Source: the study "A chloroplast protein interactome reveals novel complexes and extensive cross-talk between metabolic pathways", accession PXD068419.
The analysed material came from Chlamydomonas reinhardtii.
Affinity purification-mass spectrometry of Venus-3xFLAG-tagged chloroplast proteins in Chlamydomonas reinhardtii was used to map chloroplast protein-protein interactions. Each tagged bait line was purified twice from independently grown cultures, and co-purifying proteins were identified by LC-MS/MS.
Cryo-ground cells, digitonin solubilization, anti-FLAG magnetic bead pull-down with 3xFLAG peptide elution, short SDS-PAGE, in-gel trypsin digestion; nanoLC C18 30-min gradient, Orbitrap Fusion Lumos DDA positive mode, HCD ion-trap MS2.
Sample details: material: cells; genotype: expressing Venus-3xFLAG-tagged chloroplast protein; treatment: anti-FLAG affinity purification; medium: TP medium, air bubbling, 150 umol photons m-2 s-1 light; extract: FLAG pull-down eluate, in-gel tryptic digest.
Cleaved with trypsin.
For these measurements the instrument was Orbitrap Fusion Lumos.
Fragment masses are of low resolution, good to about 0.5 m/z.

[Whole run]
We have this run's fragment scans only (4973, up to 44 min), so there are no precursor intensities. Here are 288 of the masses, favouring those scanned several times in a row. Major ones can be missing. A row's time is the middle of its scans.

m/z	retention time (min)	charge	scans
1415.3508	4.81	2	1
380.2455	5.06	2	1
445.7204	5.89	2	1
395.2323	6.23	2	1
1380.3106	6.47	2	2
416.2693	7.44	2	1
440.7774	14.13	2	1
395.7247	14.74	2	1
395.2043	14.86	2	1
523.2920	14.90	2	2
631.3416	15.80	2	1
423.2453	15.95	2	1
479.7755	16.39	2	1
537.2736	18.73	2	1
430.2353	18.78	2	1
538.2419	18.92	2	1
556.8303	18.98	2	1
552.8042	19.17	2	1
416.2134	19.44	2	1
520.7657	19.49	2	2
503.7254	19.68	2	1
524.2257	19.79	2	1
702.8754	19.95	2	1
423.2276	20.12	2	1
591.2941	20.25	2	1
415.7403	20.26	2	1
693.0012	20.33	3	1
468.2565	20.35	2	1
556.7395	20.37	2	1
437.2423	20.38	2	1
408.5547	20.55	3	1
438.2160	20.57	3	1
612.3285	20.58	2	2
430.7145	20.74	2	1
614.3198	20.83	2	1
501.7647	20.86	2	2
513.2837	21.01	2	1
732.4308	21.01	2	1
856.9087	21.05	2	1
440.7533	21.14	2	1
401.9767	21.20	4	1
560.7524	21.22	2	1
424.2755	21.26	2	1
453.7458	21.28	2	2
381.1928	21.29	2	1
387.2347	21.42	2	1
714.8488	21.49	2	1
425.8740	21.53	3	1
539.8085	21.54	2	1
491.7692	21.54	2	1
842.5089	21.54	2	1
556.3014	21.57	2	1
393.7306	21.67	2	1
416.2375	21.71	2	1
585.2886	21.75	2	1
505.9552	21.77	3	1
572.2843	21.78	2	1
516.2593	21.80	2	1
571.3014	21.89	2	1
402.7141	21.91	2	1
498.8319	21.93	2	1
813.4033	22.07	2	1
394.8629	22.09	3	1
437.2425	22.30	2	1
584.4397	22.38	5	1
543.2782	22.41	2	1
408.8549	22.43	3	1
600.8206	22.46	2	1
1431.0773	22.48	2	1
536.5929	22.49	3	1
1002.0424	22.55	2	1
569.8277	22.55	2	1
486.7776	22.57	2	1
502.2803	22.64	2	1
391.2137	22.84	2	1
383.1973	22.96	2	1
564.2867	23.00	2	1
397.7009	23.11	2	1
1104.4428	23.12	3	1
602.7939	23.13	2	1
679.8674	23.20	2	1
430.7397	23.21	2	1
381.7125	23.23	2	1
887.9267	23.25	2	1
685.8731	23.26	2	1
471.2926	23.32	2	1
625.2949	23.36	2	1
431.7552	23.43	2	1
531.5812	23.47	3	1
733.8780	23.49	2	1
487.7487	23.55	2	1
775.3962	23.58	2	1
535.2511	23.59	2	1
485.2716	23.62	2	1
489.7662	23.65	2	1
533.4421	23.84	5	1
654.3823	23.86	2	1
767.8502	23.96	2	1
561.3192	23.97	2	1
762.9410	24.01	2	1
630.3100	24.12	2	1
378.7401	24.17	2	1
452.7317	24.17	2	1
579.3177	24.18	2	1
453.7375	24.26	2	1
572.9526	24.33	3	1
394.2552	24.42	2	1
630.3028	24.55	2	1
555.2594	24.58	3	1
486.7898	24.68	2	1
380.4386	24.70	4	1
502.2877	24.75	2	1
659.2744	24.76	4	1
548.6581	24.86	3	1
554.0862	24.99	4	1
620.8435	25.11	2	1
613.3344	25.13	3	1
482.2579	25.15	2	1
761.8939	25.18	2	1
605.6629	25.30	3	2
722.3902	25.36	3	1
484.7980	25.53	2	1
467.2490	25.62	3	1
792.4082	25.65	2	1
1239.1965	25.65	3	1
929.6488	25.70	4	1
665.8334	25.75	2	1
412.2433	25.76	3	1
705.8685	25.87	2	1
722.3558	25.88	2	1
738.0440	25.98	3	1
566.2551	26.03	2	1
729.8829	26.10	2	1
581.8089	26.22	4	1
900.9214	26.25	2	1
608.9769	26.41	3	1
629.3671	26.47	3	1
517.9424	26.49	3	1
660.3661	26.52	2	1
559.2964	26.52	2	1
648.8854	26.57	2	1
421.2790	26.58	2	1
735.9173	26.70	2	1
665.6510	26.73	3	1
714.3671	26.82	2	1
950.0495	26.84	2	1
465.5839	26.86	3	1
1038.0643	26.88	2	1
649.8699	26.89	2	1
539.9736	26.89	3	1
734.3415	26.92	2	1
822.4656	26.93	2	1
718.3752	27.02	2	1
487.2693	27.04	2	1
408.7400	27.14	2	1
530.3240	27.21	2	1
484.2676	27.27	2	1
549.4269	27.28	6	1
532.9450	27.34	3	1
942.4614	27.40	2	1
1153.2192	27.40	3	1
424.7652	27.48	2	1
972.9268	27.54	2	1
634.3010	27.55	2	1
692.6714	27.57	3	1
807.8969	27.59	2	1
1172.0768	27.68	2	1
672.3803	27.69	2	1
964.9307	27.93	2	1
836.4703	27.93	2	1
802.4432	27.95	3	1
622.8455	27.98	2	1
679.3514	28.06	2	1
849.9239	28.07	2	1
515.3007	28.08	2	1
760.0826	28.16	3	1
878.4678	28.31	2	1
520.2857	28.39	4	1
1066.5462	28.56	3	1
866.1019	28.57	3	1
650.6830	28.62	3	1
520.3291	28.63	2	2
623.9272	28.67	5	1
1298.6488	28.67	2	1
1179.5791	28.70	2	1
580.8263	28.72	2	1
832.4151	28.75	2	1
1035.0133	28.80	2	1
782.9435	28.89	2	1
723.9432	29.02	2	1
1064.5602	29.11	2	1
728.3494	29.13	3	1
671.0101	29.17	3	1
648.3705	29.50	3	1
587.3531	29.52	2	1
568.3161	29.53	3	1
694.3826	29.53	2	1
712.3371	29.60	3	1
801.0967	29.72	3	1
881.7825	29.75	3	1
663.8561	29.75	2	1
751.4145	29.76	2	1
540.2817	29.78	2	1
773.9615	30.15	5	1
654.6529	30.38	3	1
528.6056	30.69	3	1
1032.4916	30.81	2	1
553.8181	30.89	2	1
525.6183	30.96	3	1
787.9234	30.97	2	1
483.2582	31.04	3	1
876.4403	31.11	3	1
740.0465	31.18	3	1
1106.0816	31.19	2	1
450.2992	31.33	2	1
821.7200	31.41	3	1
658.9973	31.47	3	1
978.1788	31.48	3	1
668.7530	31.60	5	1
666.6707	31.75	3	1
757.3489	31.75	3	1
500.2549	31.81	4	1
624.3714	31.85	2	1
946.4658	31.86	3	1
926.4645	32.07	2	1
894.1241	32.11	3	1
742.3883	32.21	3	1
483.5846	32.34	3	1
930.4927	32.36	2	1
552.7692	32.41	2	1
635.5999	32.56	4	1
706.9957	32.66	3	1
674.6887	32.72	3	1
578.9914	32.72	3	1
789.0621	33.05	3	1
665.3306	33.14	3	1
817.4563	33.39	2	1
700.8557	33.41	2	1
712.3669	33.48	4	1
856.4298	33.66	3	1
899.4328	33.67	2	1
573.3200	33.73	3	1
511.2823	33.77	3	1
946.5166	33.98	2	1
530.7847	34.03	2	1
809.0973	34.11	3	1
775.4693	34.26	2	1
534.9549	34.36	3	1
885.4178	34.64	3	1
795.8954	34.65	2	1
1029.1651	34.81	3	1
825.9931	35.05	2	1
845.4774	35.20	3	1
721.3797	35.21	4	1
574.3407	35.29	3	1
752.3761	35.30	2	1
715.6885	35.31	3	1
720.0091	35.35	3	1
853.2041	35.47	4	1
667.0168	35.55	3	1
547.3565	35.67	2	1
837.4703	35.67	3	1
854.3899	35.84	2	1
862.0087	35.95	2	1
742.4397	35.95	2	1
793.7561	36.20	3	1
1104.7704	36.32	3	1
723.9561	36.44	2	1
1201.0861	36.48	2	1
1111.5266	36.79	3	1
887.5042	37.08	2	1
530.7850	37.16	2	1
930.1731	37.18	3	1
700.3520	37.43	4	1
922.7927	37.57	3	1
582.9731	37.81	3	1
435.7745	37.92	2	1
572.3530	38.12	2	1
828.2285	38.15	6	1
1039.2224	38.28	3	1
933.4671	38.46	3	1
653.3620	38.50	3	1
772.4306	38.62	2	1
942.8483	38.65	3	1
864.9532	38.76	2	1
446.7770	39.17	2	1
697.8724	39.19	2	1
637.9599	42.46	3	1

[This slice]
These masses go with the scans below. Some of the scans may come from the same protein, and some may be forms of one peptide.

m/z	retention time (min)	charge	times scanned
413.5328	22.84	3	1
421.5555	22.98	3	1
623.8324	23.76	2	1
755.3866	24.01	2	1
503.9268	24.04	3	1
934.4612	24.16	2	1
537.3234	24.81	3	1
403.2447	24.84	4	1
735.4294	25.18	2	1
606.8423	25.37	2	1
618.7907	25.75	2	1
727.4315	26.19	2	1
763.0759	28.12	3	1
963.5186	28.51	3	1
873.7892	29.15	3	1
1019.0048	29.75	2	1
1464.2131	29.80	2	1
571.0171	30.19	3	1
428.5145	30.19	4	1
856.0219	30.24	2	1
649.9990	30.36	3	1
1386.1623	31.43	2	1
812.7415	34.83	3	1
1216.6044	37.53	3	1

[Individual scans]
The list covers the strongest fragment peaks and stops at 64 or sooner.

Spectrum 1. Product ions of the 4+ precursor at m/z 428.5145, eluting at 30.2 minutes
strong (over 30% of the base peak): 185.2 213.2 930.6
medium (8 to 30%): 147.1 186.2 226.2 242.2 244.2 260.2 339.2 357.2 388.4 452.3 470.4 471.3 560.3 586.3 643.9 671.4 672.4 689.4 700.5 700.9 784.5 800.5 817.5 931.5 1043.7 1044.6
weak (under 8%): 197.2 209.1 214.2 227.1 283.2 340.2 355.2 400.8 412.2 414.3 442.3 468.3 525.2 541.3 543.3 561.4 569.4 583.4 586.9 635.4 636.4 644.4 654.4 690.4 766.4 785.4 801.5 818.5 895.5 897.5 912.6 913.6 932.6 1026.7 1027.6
Likeliest peptide: VLVLDKILQEGDKIK, 99%
Ions assigned: 147.1 = y1, 185.2 = a2, 213.2 = b2, 242.2 = y2-H2O, 260.2 = y2, 388.4 = y3, 560.3 = y5, 561.4 = y5 13C, 586.3 = y10²⁺, 643.9 = y11²⁺, 671.4 = y6-H2O, 689.4 = y6, 690.4 = y6 13C, 700.5 = y12²⁺, 800.5 = y7-NH3, 801.5 = y7-NH3 13C, 817.5 = y7, 818.5 = y7 13C, 912.6 = y8-H2O, 930.6 = y8, 931.5 = y8 13C, 1043.7 = y9, 1044.6 = y9 13C

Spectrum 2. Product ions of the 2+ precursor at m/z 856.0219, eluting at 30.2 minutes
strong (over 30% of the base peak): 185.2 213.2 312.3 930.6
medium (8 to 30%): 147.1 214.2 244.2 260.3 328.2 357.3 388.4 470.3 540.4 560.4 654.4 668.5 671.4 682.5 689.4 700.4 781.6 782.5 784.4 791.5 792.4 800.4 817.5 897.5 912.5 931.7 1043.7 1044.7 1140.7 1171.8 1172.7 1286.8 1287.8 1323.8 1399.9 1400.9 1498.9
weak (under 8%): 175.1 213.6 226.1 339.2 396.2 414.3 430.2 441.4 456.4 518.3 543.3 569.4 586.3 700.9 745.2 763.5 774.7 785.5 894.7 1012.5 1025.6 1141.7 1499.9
The same neutral mass as scan 1, at another charge and at about the same time. Shared peaks include scan 1's y3, y5, y6, y7, y8, y9, y10²⁺ and y12²⁺.
Likeliest peptide: VLVLDKILQEGDKIK, 99%
Ions assigned: 147.1 = y1, 185.2 = a2, 213.2 = b2, 260.3 = y2, 312.3 = b3, 388.4 = y3, 540.4 = b5, 543.3 = y5-NH3, 560.4 = y5, 586.3 = y10²⁺, 668.5 = b6, 671.4 = y6-H2O, 689.4 = y6, 700.4 = y12²⁺, 763.5 = b7-H2O, 781.6 = b7, 782.5 = b7 13C, 800.4 = y7-NH3, 817.5 = y7, 894.7 = b8, 912.5 = y8-H2O, 930.6 = y8, 931.7 = y8 13C, 1025.6 = y9-H2O, 1043.7 = y9, 1044.7 = y9 13C, 1171.8 = y10, 1172.7 = y10 13C, 1286.8 = y11, 1287.8 = y11 13C, 1323.8 = b12, 1399.9 = y12, 1400.9 = y12 13C, 1498.9 = y13, 1499.9 = y13 13C

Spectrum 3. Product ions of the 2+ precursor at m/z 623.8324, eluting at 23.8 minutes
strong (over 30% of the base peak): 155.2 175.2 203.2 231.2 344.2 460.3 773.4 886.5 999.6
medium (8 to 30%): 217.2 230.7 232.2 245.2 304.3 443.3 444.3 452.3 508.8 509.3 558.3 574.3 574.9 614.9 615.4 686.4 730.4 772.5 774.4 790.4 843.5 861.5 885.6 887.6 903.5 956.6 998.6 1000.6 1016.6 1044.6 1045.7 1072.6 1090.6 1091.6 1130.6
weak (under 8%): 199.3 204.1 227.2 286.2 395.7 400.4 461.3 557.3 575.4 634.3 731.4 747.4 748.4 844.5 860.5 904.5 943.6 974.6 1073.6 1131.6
Likeliest peptide: VMILSQDRER, 99%
Ions assigned: 175.2 = y1, 203.2 = a2, 231.2 = b2, 286.2 = y2-H2O, 304.3 = y2, 344.2 = b3, 395.7 = y6²⁺, 443.3 = y3-NH3 or y7-H2O²⁺, 452.3 = y7²⁺, 460.3 = y3, 461.3 = y3 13C, 508.8 = y8²⁺, 557.3 = y4-H2O, 558.3 = y4-NH3, 574.3 = y9²⁺, 614.9 = p-H2O²⁺, 686.4 = y5-NH3, 773.4 = y6-NH3, 774.4 = y6-NH3 13C, 790.4 = y6, 886.5 = y7-NH3, 887.6 = y7-NH3 13C, 903.5 = y7, 904.5 = y7 13C, 943.6 = b8, 998.6 = y8-H2O, 1016.6 = y8, 1044.6 = a9, 1072.6 = b9, 1073.6 = b9 13C, 1130.6 = y9-NH3, 1131.6 = y9-NH3 13C

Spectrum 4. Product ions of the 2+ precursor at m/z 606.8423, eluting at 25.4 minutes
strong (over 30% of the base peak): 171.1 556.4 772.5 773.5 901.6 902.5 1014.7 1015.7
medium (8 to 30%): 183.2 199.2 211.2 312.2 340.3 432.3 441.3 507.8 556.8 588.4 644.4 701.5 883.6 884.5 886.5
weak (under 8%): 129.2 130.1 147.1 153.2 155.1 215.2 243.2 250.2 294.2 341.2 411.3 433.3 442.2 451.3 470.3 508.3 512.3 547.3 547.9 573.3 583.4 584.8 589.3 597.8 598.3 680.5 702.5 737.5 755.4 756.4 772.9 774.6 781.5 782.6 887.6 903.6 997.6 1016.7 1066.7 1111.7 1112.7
Likeliest peptide: TPLEALRPGMK, 99%
Ions assigned: 129.2 = y1-H2O, 130.1 = y1-NH3, 147.1 = y1, 171.1 = a2, 199.2 = b2, 294.2 = b3-H2O, 312.2 = b3, 432.3 = y4, 433.3 = y4 13C, 441.3 = b4, 442.2 = b4 13C, 451.3 = y8²⁺, 507.8 = y9²⁺, 512.3 = b5, 556.4 = y10²⁺, 588.4 = y5, 589.3 = y5 13C, 597.8 = p-H2O²⁺, 701.5 = y6, 702.5 = y6 13C, 755.4 = y7-NH3, 756.4 = y7-NH3 13C, 772.5 = y7, 781.5 = b7, 782.6 = b7 13C, 883.6 = y8-H2O, 901.6 = y8, 902.5 = y8 13C, 997.6 = y9-NH3, 1014.7 = y9, 1015.7 = y9 13C, 1066.7 = b10, 1111.7 = y10, 1112.7 = y10 13C

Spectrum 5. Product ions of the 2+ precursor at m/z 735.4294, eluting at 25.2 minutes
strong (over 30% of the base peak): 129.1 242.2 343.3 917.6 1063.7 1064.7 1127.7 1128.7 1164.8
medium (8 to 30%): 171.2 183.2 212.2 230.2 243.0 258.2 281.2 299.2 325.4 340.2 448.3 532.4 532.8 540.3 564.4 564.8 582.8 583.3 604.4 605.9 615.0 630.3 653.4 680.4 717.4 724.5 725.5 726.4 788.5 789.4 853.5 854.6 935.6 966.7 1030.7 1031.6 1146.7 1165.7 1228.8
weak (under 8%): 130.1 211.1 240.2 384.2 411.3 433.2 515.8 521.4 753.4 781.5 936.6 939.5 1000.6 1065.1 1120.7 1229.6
Likeliest peptide: LKTPLEALRPGM(+15.99)K, 98%
Ions assigned: 129.1 = y1-H2O, 242.2 = b2, 325.4 = b3-H2O, 343.3 = b3, 448.3 = y4, 515.8 = y9²⁺, 564.4 = y10²⁺, 604.4 = y5, 605.9 = y11-H2O²⁺, 615.0 = y11²⁺, 717.4 = y6, 753.4 = b7, 788.5 = y7, 917.6 = y8, 1030.7 = y9, 1031.6 = y9 13C, 1127.7 = y10, 1128.7 = y10 13C, 1228.8 = y11, 1229.6 = y11 13C

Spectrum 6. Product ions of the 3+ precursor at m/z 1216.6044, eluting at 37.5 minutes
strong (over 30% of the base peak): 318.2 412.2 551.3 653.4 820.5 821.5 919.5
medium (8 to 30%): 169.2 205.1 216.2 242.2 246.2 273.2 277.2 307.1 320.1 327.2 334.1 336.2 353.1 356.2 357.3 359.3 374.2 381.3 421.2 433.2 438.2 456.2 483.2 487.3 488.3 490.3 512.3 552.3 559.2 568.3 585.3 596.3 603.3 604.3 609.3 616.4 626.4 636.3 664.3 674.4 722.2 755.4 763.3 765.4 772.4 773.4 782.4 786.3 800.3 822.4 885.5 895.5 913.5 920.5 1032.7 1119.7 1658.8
Likeliest peptide: FGIYDGFIPVSQFGPSITPDNM(+15.99)ESLVGFELQVK, 99%
Ions assigned: 205.1 = b2, 246.2 = y2, 318.2 = b3, 356.2 = y3-H2O, 357.3 = y3-NH3, 374.2 = y3, 487.3 = y4, 596.3 = b5, 616.4 = y5, 653.4 = b6, 763.3 = y6, 772.4 = a7, 782.4 = b7-H2O, 800.3 = b7, 820.5 = y7, 821.5 = y7 13C, 885.5 = a8, 895.5 = b8-H2O, 913.5 = b8, 919.5 = y8, 920.5 = y8 13C, 1032.7 = y9, 1119.7 = y10

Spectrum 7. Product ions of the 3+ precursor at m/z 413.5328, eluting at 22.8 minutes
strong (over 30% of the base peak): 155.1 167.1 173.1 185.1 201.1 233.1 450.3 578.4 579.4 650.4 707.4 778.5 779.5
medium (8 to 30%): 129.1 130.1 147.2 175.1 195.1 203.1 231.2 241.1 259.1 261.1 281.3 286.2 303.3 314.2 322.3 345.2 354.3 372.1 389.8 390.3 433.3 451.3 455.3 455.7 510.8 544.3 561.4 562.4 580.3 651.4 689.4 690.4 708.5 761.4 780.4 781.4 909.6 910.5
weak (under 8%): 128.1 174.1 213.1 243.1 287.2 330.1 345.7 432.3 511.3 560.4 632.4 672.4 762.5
Likeliest peptide: AEEMAEQFRK, 99%
Ions assigned: 129.1 = y1-H2O, 130.1 = y1-NH3, 147.2 = y1, 173.1 = a2, 201.1 = b2, 286.2 = y2-NH3, 303.3 = y2, 322.3 = b6-H2O²⁺, 330.1 = b3, 354.3 = y5²⁺, 389.8 = y6²⁺, 432.3 = y3-H2O, 433.3 = y3-NH3 or a4, 450.3 = y3, 451.3 = y3 13C, 455.3 = y7²⁺, 510.8 = y8-H2O²⁺, 560.4 = y4-H2O, 561.4 = y4-NH3, 562.4 = y4-NH3 13C, 578.4 = y4, 689.4 = y5-H2O, 690.4 = y5-NH3, 707.4 = y5, 708.5 = y5 13C, 778.5 = y6, 779.5 = y6 13C, 909.6 = y7

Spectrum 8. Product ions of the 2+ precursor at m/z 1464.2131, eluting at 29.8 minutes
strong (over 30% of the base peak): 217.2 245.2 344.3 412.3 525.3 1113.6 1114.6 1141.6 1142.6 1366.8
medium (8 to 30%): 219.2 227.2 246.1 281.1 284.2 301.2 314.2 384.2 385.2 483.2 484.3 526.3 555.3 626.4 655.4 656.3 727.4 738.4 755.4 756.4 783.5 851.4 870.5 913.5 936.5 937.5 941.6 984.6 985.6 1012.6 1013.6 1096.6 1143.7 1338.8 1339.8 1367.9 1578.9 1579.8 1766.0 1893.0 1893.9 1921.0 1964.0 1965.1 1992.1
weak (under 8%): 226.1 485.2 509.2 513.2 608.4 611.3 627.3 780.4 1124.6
Likeliest peptide: RVEQAAQSAAEPQPDTLGAAPEGQPFVY, 99%
Ions assigned: 281.1 = y2, 513.2 = b4, 525.3 = y4, 655.4 = b6, 755.4 = a7, 783.5 = b7, 870.5 = b8, 913.5 = a9, 936.5 = y8, 937.5 = y8 13C, 941.6 = b9, 984.6 = a10, 1012.6 = b10, 1013.6 = b10 13C, 1113.6 = a11, 1124.6 = b11-NH3, 1141.6 = b11, 1142.6 = b11 13C, 1338.8 = a13, 1366.8 = b13, 1367.9 = b13 13C, 1578.9 = b15, 1579.8 = b15 13C, 1893.0 = a19, 1921.0 = b19, 1992.1 = b20

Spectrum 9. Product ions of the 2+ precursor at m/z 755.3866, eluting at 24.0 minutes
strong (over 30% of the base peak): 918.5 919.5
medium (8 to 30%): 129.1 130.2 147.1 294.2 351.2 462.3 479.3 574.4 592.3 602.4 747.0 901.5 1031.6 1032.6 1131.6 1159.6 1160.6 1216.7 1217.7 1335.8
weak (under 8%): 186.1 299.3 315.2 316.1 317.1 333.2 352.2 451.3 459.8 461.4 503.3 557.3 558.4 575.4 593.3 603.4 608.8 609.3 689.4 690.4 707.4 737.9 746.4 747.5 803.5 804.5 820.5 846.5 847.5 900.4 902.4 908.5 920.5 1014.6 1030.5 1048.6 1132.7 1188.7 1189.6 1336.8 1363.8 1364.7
Likeliest peptide: RASSTVSNDIQGFK, 99%
Ions assigned: 129.1 = a1 or y1-H2O, 147.1 = y1, 294.2 = y2, 315.2 = b3, 333.2 = y3-H2O, 351.2 = y3, 352.2 = y3 13C, 461.4 = y4-H2O, 462.3 = y4-NH3, 479.3 = y4, 503.3 = b5, 574.4 = a6 or y5-H2O, 592.3 = y5, 593.3 = y5 13C, 602.4 = b6, 603.4 = b6 13C, 707.4 = y6, 746.4 = p-H2O²⁺, 900.4 = b9-H2O, 901.5 = b9-NH3, 902.4 = b9-NH3 13C, 908.5 = y8, 918.5 = b9, 919.5 = b9 13C, 1014.6 = b10-NH3, 1031.6 = b10, 1032.6 = b10 13C, 1131.6 = a11, 1159.6 = b11, 1160.6 = b11 13C, 1216.7 = b12, 1217.7 = b12 13C, 1335.8 = y13-H2O or a13, 1363.8 = b13, 1364.7 = b13 13C

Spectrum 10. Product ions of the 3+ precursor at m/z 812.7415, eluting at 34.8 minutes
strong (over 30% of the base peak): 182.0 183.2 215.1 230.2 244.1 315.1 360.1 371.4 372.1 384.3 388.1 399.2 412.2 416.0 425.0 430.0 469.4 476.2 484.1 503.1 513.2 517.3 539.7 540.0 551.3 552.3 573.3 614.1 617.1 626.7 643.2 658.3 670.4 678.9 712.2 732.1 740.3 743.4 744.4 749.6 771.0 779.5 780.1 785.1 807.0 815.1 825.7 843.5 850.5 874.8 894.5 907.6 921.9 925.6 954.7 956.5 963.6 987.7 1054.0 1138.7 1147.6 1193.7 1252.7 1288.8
Likeliest peptide: VGDKVSGTVIEVDDDGAYVEIGAK, 90%
Ions assigned: 244.1 = a3, 517.3 = y5, 744.4 = b8, 779.5 = y7, 807.0 = p-H2O³⁺, 843.5 = b9, 850.5 = y8, 907.6 = y9, 956.5 = b10, 1252.7 = y12

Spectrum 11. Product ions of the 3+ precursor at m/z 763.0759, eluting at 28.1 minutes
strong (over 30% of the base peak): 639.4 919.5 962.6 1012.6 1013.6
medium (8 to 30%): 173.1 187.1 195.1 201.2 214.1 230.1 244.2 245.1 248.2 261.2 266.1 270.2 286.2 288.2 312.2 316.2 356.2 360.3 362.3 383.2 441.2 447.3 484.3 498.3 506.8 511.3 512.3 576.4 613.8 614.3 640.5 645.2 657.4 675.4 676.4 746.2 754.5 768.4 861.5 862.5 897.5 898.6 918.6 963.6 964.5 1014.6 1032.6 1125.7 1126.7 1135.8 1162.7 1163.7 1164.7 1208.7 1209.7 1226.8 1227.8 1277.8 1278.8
Likeliest peptide: IRQLQEEDITVTVSVESVNK, 99%
Ions assigned: 244.2 = y2-NH3, 261.2 = y2, 270.2 = b2, 360.3 = y3, 447.3 = y4, 506.8 = b8²⁺, 576.4 = y5, 639.4 = b5, 657.4 = y6-H2O, 675.4 = y6, 754.5 = b13-H2O²⁺, 768.4 = b6, 861.5 = y8, 862.5 = y8 13C, 897.5 = b7, 898.6 = b7 13C, 962.6 = y9, 963.6 = y9 13C, 1012.6 = b8, 1013.6 = b8 13C, 1125.7 = b9, 1126.7 = b9 13C, 1162.7 = y11, 1208.7 = b10-H2O, 1209.7 = b10-H2O 13C, 1226.8 = b10, 1227.8 = b10 13C

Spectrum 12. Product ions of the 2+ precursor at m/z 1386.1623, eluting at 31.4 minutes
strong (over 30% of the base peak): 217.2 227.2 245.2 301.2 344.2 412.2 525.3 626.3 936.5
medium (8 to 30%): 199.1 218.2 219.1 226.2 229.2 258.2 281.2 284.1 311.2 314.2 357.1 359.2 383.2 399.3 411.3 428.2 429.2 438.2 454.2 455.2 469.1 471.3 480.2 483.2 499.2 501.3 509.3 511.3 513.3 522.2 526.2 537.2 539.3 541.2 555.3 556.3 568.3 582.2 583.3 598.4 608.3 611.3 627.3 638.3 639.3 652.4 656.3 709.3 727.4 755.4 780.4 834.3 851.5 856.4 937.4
Relative to scan 8, the neutral mass is about 156.10 Da lighter. Recurring here: that scan's y2, y4 and y8. Shifted by that mass: scan 8's b4 to 357.1 (b3 here), b6 to 499.2 (b5 here), b7 to 627.3 (b6 here), b10 to 856.4 (b9 here).
Likeliest peptide: VEQAAQSAAEPQPDTLGAAPEGQPFVY, 90%
Ions assigned: 229.2 = b2, 281.2 = y2, 357.1 = b3, 428.2 = y3 or b4, 471.3 = a5, 499.2 = b5, 525.3 = y4, 526.2 = y4 13C, 627.3 = b6, 856.4 = b9, 936.5 = y8, 937.4 = y8 13C

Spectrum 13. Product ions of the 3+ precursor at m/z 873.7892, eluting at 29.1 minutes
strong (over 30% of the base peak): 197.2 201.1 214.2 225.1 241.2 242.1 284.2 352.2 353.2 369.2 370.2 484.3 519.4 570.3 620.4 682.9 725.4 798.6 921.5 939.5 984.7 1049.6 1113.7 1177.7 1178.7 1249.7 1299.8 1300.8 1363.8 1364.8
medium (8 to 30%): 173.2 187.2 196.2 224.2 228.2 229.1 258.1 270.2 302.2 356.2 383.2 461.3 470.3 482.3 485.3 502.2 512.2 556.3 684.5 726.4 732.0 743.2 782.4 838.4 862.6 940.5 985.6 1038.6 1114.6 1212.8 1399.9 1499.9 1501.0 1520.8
Likeliest peptide: QLQEEDITVTVSVESVNKGGM(+15.99)LVK, 90%
Ions assigned: 214.2 = a2, 224.2 = b2-H2O, 228.2 = y2-H2O, 352.2 = b3-H2O, 370.2 = b3, 482.3 = b4-NH3, 620.4 = y6, 682.9 = y13²⁺, 725.4 = b6-H2O, 726.4 = b6-H2O 13C, 732.0 = y14²⁺, 743.2 = b6, 782.4 = y15²⁺, 838.4 = b7-H2O, 862.6 = y8, 939.5 = y18²⁺ or b8-H2O, 1038.6 = b9-H2O, 1177.7 = y11, 1178.7 = y11 13C, 1363.8 = y13, 1364.8 = y13 13C

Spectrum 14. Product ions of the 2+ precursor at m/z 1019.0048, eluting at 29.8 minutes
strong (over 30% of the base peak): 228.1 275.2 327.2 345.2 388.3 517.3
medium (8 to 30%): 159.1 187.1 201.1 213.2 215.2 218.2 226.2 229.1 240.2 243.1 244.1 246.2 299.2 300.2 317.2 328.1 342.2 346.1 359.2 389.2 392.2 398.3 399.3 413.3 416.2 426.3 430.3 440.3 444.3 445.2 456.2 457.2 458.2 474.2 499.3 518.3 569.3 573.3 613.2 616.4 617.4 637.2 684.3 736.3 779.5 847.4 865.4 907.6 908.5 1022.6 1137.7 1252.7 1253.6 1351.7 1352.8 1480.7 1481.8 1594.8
Relative to scan 10, the neutral mass is about 399.21 Da lighter. Recurring here: scan 10's y5, y7, y9 and y12. Moved by the same mass: that scan's b8 to 345.2 (b4 here), b9 to 444.3 (b5 here).
Likeliest peptide: VSGTVIEVDDDGAYVEIGAK, 99%
Ions assigned: 159.1 = a2, 187.1 = b2, 201.1 = y2-NH3, 218.2 = y2, 226.2 = b3-H2O, 244.1 = b3, 275.2 = y3, 317.2 = a4, 327.2 = b4-H2O, 345.2 = b4, 388.3 = y4, 389.2 = y4 13C, 416.2 = a5, 426.3 = b5-H2O, 444.3 = b5, 517.3 = y5, 518.3 = y5 13C, 569.3 = y11²⁺, 616.4 = y6, 779.5 = y7, 907.6 = y9, 1022.6 = y10, 1137.7 = y11, 1252.7 = y12, 1253.6 = y12 13C, 1351.7 = y13, 1352.8 = y13 13C, 1480.7 = y14, 1481.8 = y14 13C

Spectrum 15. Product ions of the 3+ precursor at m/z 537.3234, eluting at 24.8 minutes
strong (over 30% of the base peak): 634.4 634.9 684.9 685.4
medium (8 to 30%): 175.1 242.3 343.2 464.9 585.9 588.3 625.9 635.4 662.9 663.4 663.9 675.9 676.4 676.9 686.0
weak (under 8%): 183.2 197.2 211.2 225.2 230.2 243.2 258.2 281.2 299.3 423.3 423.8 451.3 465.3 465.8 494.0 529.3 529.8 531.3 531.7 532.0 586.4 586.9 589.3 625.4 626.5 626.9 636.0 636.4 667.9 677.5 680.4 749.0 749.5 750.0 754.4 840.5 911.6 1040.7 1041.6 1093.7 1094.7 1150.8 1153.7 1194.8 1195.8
Compared with scan 5, this peptide measures about 140.10 Da heavier. The peaks in common include that scan's b2 and b3. Shifted by that mass, divided by the ion's charge: that scan's y4 to 588.3 (y5 here), y9²⁺ to 585.9 (y10²⁺ here), y10²⁺ to 634.4 (y11²⁺ here), y11²⁺ to 684.9 (y12²⁺ here).
Likeliest peptide: LKTPLEALRPGMKR, 99%
Ions assigned: 175.1 = y1, 225.2 = b2-NH3, 242.3 = b2, 343.2 = b3, 464.9 = y8²⁺, 529.3 = y9²⁺, 585.9 = y10²⁺, 588.3 = y5, 589.3 = y5 13C, 634.4 = y11²⁺, 675.9 = y12-H2O²⁺, 684.9 = y12²⁺, 749.0 = y13²⁺

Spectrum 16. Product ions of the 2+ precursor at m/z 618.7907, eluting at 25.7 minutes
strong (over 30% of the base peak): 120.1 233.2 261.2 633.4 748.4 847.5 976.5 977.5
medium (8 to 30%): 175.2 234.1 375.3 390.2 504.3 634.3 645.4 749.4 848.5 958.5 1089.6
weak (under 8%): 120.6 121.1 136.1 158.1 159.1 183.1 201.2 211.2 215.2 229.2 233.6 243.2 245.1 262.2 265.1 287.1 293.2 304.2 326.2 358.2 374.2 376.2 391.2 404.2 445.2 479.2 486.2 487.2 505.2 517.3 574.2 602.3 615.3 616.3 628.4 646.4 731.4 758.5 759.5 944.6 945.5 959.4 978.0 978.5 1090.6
Likeliest peptide: FLEVDEEAER, 99%
Ions assigned: 158.1 = y1-NH3, 175.2 = y1, 233.2 = a2, 243.2 = b2-H2O, 261.2 = b2, 287.1 = y2-NH3, 304.2 = y2, 358.2 = y3-NH3, 375.3 = y3, 376.2 = y3 13C, 390.2 = b3, 391.2 = b3 13C, 486.2 = y4-H2O, 487.2 = y4-NH3, 504.3 = y4, 505.2 = y4 13C, 615.3 = y5-H2O, 633.4 = y5, 634.3 = y5 13C, 731.4 = y6-NH3, 748.4 = y6, 749.4 = y6 13C, 847.5 = y7, 848.5 = y7 13C, 958.5 = y8-H2O, 976.5 = y8, 977.5 = y8 13C, 1089.6 = y9, 1090.6 = y9 13C

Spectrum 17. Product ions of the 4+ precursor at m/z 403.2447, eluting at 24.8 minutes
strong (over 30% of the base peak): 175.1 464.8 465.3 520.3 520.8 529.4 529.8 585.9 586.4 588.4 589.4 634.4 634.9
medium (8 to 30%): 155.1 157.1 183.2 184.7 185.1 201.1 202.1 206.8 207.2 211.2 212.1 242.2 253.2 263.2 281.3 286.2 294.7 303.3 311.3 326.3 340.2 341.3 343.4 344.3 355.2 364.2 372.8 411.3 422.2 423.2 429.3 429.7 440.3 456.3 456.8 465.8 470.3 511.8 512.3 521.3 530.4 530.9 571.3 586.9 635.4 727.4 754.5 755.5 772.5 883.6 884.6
The same neutral mass as scan 15, at another charge and at about the same time. Recurring here: that scan's b2, b3, y1, y5, y8²⁺, y9²⁺, y10²⁺ and y11²⁺.
Likeliest peptide: LKTPLEALRPGMKR, 99%
Ions assigned: 157.1 = y1-H2O, 175.1 = y1, 242.2 = b2, 303.3 = y2, 343.4 = b3, 422.2 = b4-H2O, 429.3 = y7²⁺, 440.3 = b4, 464.8 = y8²⁺, 511.8 = b9²⁺, 529.4 = y9²⁺, 571.3 = y5-NH3, 585.9 = y10²⁺, 588.4 = y5, 589.4 = y5 13C, 634.4 = y11²⁺, 727.4 = y6-NH3

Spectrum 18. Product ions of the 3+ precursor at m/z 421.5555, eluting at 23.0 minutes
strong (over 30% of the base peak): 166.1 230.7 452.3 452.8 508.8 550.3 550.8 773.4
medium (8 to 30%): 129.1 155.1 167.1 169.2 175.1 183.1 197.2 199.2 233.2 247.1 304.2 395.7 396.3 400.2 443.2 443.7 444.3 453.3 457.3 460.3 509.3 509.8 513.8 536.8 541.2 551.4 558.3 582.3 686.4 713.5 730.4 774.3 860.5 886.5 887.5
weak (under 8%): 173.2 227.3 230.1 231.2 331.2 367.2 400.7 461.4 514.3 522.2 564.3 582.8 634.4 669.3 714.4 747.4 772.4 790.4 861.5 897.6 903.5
Relative to scan 3, the neutral mass is about 15.99 Da heavier. Shared peaks include that scan's y1, y2, y3, y6, y6²⁺, y7, y7²⁺ and y8²⁺. Shifted by that mass, divided by the ion's charge: scan 3's b2 to 247.1, y9²⁺ to 582.3.
Likeliest peptide: VM(+15.99)ILSQDRER, 99%
Ions assigned: 175.1 = y1, 230.7 = y3²⁺, 247.1 = b2, 304.2 = y2, 395.7 = y6²⁺, 443.2 = y3-NH3 or y7-H2O²⁺, 452.3 = y7²⁺, 460.3 = y3, 508.8 = y8²⁺, 558.3 = y4-NH3, 582.3 = y9²⁺, 772.4 = y6-H2O, 790.4 = y6, 903.5 = y7

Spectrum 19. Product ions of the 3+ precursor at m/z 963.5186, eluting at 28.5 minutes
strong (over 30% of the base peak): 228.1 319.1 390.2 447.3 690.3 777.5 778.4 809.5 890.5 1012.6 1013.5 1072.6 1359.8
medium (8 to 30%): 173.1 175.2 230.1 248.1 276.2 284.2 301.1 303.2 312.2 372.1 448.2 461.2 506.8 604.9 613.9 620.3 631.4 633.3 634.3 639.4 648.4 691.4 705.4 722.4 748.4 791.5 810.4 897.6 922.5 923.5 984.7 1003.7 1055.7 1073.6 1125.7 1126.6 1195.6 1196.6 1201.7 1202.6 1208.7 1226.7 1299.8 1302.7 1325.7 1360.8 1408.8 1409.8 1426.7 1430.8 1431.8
Relative to scan 13, this peptide measures about 269.19 Da heavier. The peaks in common include that scan's y6. Shifted by that mass: scan 13's b3 to 639.4 (b5 here), b6 to 1012.6 (b8 here).
Likeliest peptide: IRQLQEEDITVTVSVESVNKGGM(+15.99)LVK, 90%
Ions assigned: 613.9 = b10²⁺, 620.3 = y6, 639.4 = b5, 748.4 = y7, 897.6 = b7, 1012.6 = b8, 1013.5 = b8 13C, 1125.7 = b9 or y21²⁺, 1208.7 = b10-H2O, 1226.7 = b10, 1325.7 = b11, 1408.8 = b12-H2O, 1409.8 = b12-H2O 13C, 1426.7 = b12

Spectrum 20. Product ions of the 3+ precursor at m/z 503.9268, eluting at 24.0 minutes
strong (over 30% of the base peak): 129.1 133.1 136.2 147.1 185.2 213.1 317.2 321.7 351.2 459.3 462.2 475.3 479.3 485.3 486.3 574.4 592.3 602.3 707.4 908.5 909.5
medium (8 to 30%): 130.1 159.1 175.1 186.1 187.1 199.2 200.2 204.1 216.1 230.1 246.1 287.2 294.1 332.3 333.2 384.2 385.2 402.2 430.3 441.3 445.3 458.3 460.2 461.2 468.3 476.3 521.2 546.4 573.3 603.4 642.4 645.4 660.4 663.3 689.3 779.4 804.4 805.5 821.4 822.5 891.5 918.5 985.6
Same neutral mass as scan 9, in a different charge state and at about the same time. The peaks in common include scan 9's b9, y1, y2, y3, y4, y5, y6 and y8.
Likeliest peptide: RASSTVSNDIQGFK, 99%
Ions assigned: 129.1 = a1 or y1-H2O, 147.1 = y1, 287.2 = a3, 294.1 = y2, 351.2 = y3, 384.2 = b4-H2O, 402.2 = b4 or b8²⁺, 461.2 = y4-H2O, 479.3 = y4, 485.3 = b5-H2O, 574.4 = y5-H2O, 592.3 = y5, 602.3 = b6, 603.4 = b6 13C, 689.3 = b7 or y6-H2O, 707.4 = y6, 804.4 = y7-NH3, 821.4 = y7, 908.5 = y8, 909.5 = y8 13C, 918.5 = b9

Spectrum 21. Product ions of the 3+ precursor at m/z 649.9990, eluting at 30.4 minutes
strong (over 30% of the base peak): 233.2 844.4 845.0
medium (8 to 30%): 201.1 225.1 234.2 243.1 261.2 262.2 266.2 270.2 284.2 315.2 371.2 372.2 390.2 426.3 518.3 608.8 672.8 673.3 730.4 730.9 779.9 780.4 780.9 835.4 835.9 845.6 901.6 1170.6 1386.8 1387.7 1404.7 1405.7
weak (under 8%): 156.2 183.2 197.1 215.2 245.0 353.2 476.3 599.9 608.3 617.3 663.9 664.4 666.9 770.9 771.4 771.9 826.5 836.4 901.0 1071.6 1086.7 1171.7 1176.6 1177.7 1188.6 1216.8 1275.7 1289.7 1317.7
Compared with scan 16, this peptide measures about 711.41 Da heavier. Recurring here: scan 16's b2 and b3. Shifted by that mass: that scan's y3 to 1086.7 (y9 here).
Likeliest peptide: FLEVDEEAERLVFSHK, 99%
Ions assigned: 233.2 = a2, 243.1 = b2-H2O, 261.2 = b2, 266.2 = y2-H2O, 284.2 = y2, 353.2 = y3-H2O, 371.2 = y3, 390.2 = b3, 518.3 = y4, 608.3 = y10²⁺, 617.3 = y5, 663.9 = y11-H2O²⁺, 672.8 = y11²⁺, 730.4 = y6, 770.9 = y13-H2O²⁺, 779.9 = y13²⁺, 835.4 = y14-H2O²⁺, 844.4 = y14²⁺, 901.0 = y15²⁺, 901.6 = b15²⁺, 1086.7 = y9

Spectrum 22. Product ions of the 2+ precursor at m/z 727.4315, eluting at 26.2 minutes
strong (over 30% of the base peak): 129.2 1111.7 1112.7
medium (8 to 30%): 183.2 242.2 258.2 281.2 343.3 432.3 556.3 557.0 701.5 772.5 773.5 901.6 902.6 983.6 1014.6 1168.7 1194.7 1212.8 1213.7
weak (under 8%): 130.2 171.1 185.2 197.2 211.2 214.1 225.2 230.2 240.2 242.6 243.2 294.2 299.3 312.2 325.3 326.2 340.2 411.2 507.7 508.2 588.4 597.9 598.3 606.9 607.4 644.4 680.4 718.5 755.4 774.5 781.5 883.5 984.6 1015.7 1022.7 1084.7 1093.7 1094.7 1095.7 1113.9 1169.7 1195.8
Against scan 5, this peptide measures about 16.00 Da lighter. Recurring here: scan 5's b2 and b3. Shifted by that mass: scan 5's y4 to 432.3, y5 to 588.4, y6 to 701.5, y7 to 772.5, y8 to 901.6.
Likeliest peptide: LKTPLEALRPGMK, 99%
Ions assigned: 129.2 = y1-H2O, 225.2 = b2-NH3, 242.2 = b2, 325.3 = b3-H2O, 343.3 = b3, 432.3 = y4, 556.3 = y10²⁺, 588.4 = y5, 606.9 = y11²⁺, 701.5 = y6, 718.5 = p-H2O²⁺, 755.4 = y7-NH3, 772.5 = y7, 773.5 = y7 13C, 883.5 = y8-H2O, 901.6 = y8, 902.6 = y8 13C, 1014.6 = y9, 1015.7 = y9 13C, 1022.7 = b9, 1093.7 = y10-H2O, 1094.7 = y10-NH3, 1095.7 = y10-NH3 13C, 1111.7 = y10, 1112.7 = y10 13C, 1194.7 = y11-H2O, 1212.8 = y11, 1213.7 = y11 13C

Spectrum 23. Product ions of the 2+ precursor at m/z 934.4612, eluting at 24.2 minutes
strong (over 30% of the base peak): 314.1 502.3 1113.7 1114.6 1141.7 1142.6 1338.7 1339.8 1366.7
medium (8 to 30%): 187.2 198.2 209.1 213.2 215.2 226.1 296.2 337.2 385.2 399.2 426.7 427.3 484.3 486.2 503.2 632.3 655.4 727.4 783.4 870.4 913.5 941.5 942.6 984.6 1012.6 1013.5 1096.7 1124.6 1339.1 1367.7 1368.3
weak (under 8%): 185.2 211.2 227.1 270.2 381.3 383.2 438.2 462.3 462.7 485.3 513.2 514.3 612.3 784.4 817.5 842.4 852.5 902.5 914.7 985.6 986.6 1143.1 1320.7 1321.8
Compared with scan 8, the neutral mass is about 1059.50 Da lighter. Shared peaks include that scan's b4, b6, b7, b8, b9, b10, b11 and b13.
Likeliest peptide: RVEQAAQSAAEPQPDTLG, 99%
Ions assigned: 385.2 = b3, 484.3 = y5-H2O, 502.3 = y5, 503.2 = y5 13C, 513.2 = b4, 612.3 = y6-H2O, 655.4 = b6, 727.4 = y7, 783.4 = b7, 784.4 = b7 13C, 842.4 = a8, 852.5 = b8-H2O, 870.4 = b8, 913.5 = a9, 941.5 = b9, 942.6 = b9 13C, 1012.6 = b10, 1013.5 = b10 13C, 1124.6 = b11-NH3, 1141.7 = b11, 1142.6 = b11 13C, 1338.7 = a13 or y14-NH3, 1366.7 = b13, 1367.7 = b13 13C

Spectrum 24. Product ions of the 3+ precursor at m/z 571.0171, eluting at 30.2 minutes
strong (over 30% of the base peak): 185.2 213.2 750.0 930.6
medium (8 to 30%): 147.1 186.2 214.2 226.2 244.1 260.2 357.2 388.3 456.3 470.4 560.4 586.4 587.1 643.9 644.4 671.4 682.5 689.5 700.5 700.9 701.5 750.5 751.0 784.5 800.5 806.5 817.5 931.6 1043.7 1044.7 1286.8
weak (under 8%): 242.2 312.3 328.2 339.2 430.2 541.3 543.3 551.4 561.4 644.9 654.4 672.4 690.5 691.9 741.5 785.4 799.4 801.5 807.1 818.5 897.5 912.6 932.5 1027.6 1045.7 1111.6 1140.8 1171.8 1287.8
Same neutral mass as scan 2, in a different charge state and at about the same time. Shared peaks include that scan's y6, y7, y8, y9, y10, y10²⁺, y11 and y12²⁺.
Likeliest peptide: VLVLDKILQEGDKIK, 99%
Ions assigned: 147.1 = y1, 185.2 = a2, 213.2 = b2, 242.2 = y2-H2O, 260.2 = y2, 312.3 = b3, 388.3 = y3, 543.3 = y5-NH3, 560.4 = y5, 561.4 = y5 13C, 586.4 = y10²⁺, 643.9 = y11²⁺, 671.4 = y6-H2O, 689.5 = y6, 690.5 = y6 13C, 700.5 = y12²⁺, 750.0 = y13²⁺, 799.4 = y7-H2O, 806.5 = y14²⁺, 817.5 = y7, 818.5 = y7 13C, 912.6 = y8-H2O, 930.6 = y8, 931.6 = y8 13C, 1043.7 = y9, 1044.7 = y9 13C, 1171.8 = y10, 1286.8 = y11, 1287.8 = y11 13C

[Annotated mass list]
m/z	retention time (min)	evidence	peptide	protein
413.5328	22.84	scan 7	AEEMAEQFRK	Ribosomal protein S1 homologue (Q70DX8)
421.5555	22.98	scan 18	VM(+15.99)ILSQDRER	Ribosomal protein S1 homologue (Q70DX8)
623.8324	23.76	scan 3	VMILSQDRER	Ribosomal protein S1 homologue (Q70DX8)
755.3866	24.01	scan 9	RASSTVSNDIQGFK	Ribosomal protein S1 homologue (Q70DX8)
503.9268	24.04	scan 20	RASSTVSNDIQGFK	Ribosomal protein S1 homologue (Q70DX8)
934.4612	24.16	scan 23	RVEQAAQSAAEPQPDTLG	Ribosomal protein S1 homologue (Q70DX8)
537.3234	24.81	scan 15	LKTPLEALRPGMKR	Ribosomal protein S1 homologue (Q70DX8)
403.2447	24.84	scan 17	LKTPLEALRPGMKR	Ribosomal protein S1 homologue (Q70DX8)
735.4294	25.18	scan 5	LKTPLEALRPGM(+15.99)K	Ribosomal protein S1 homologue (Q70DX8)
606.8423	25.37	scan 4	TPLEALRPGMK	Ribosomal protein S1 homologue (Q70DX8)
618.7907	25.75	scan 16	FLEVDEEAER	Ribosomal protein S1 homologue (Q70DX8)
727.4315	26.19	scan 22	LKTPLEALRPGMK	Ribosomal protein S1 homologue (Q70DX8)
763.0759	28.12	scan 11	IRQLQEEDITVTVSVESVNK	Ribosomal protein S1 homologue (Q70DX8)
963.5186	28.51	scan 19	IRQLQEEDITVTVSVESVNKGGM(+15.99)LVK	Ribosomal protein S1 homologue (Q70DX8)
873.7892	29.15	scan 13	QLQEEDITVTVSVESVNKGGM(+15.99)LVK	Ribosomal protein S1 homologue (Q70DX8)
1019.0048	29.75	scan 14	VSGTVIEVDDDGAYVEIGAK	Ribosomal protein S1 homologue (Q70DX8)
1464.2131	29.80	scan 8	RVEQAAQSAAEPQPDTLGAAPEGQPFVY	Ribosomal protein S1 homologue (Q70DX8)
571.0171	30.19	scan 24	VLVLDKILQEGDKIK	Ribosomal protein S1 homologue (Q70DX8)
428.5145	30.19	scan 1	VLVLDKILQEGDKIK	Ribosomal protein S1 homologue (Q70DX8)
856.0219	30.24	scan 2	VLVLDKILQEGDKIK	Ribosomal protein S1 homologue (Q70DX8)
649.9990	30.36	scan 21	FLEVDEEAERLVFSHK	Ribosomal protein S1 homologue (Q70DX8)
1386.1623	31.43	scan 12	VEQAAQSAAEPQPDTLGAAPEGQPFVY	Ribosomal protein S1 homologue (Q70DX8)
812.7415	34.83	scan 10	VGDKVSGTVIEVDDDGAYVEIGAK	Ribosomal protein S1 homologue (Q70DX8)
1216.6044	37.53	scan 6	FGIYDGFIPVSQFGPSITPDNM(+15.99)ESLVGFELQVK	Ribosomal protein S1 homologue (Q70DX8)

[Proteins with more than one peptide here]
- Scans 1, 2, 3, 4, 5, 6, 7, 8, 9, 10, 11, 12, 13, 14, 15, 16, 17, 18, 19, 20, 21, 22, 23 and 24: 18 peptides of Ribosomal protein S1 homologue (S1, Q70DX8). These scans cover residues 140-163, 178-191, 221-309, 347-371 and 399-436 of its 436 residues.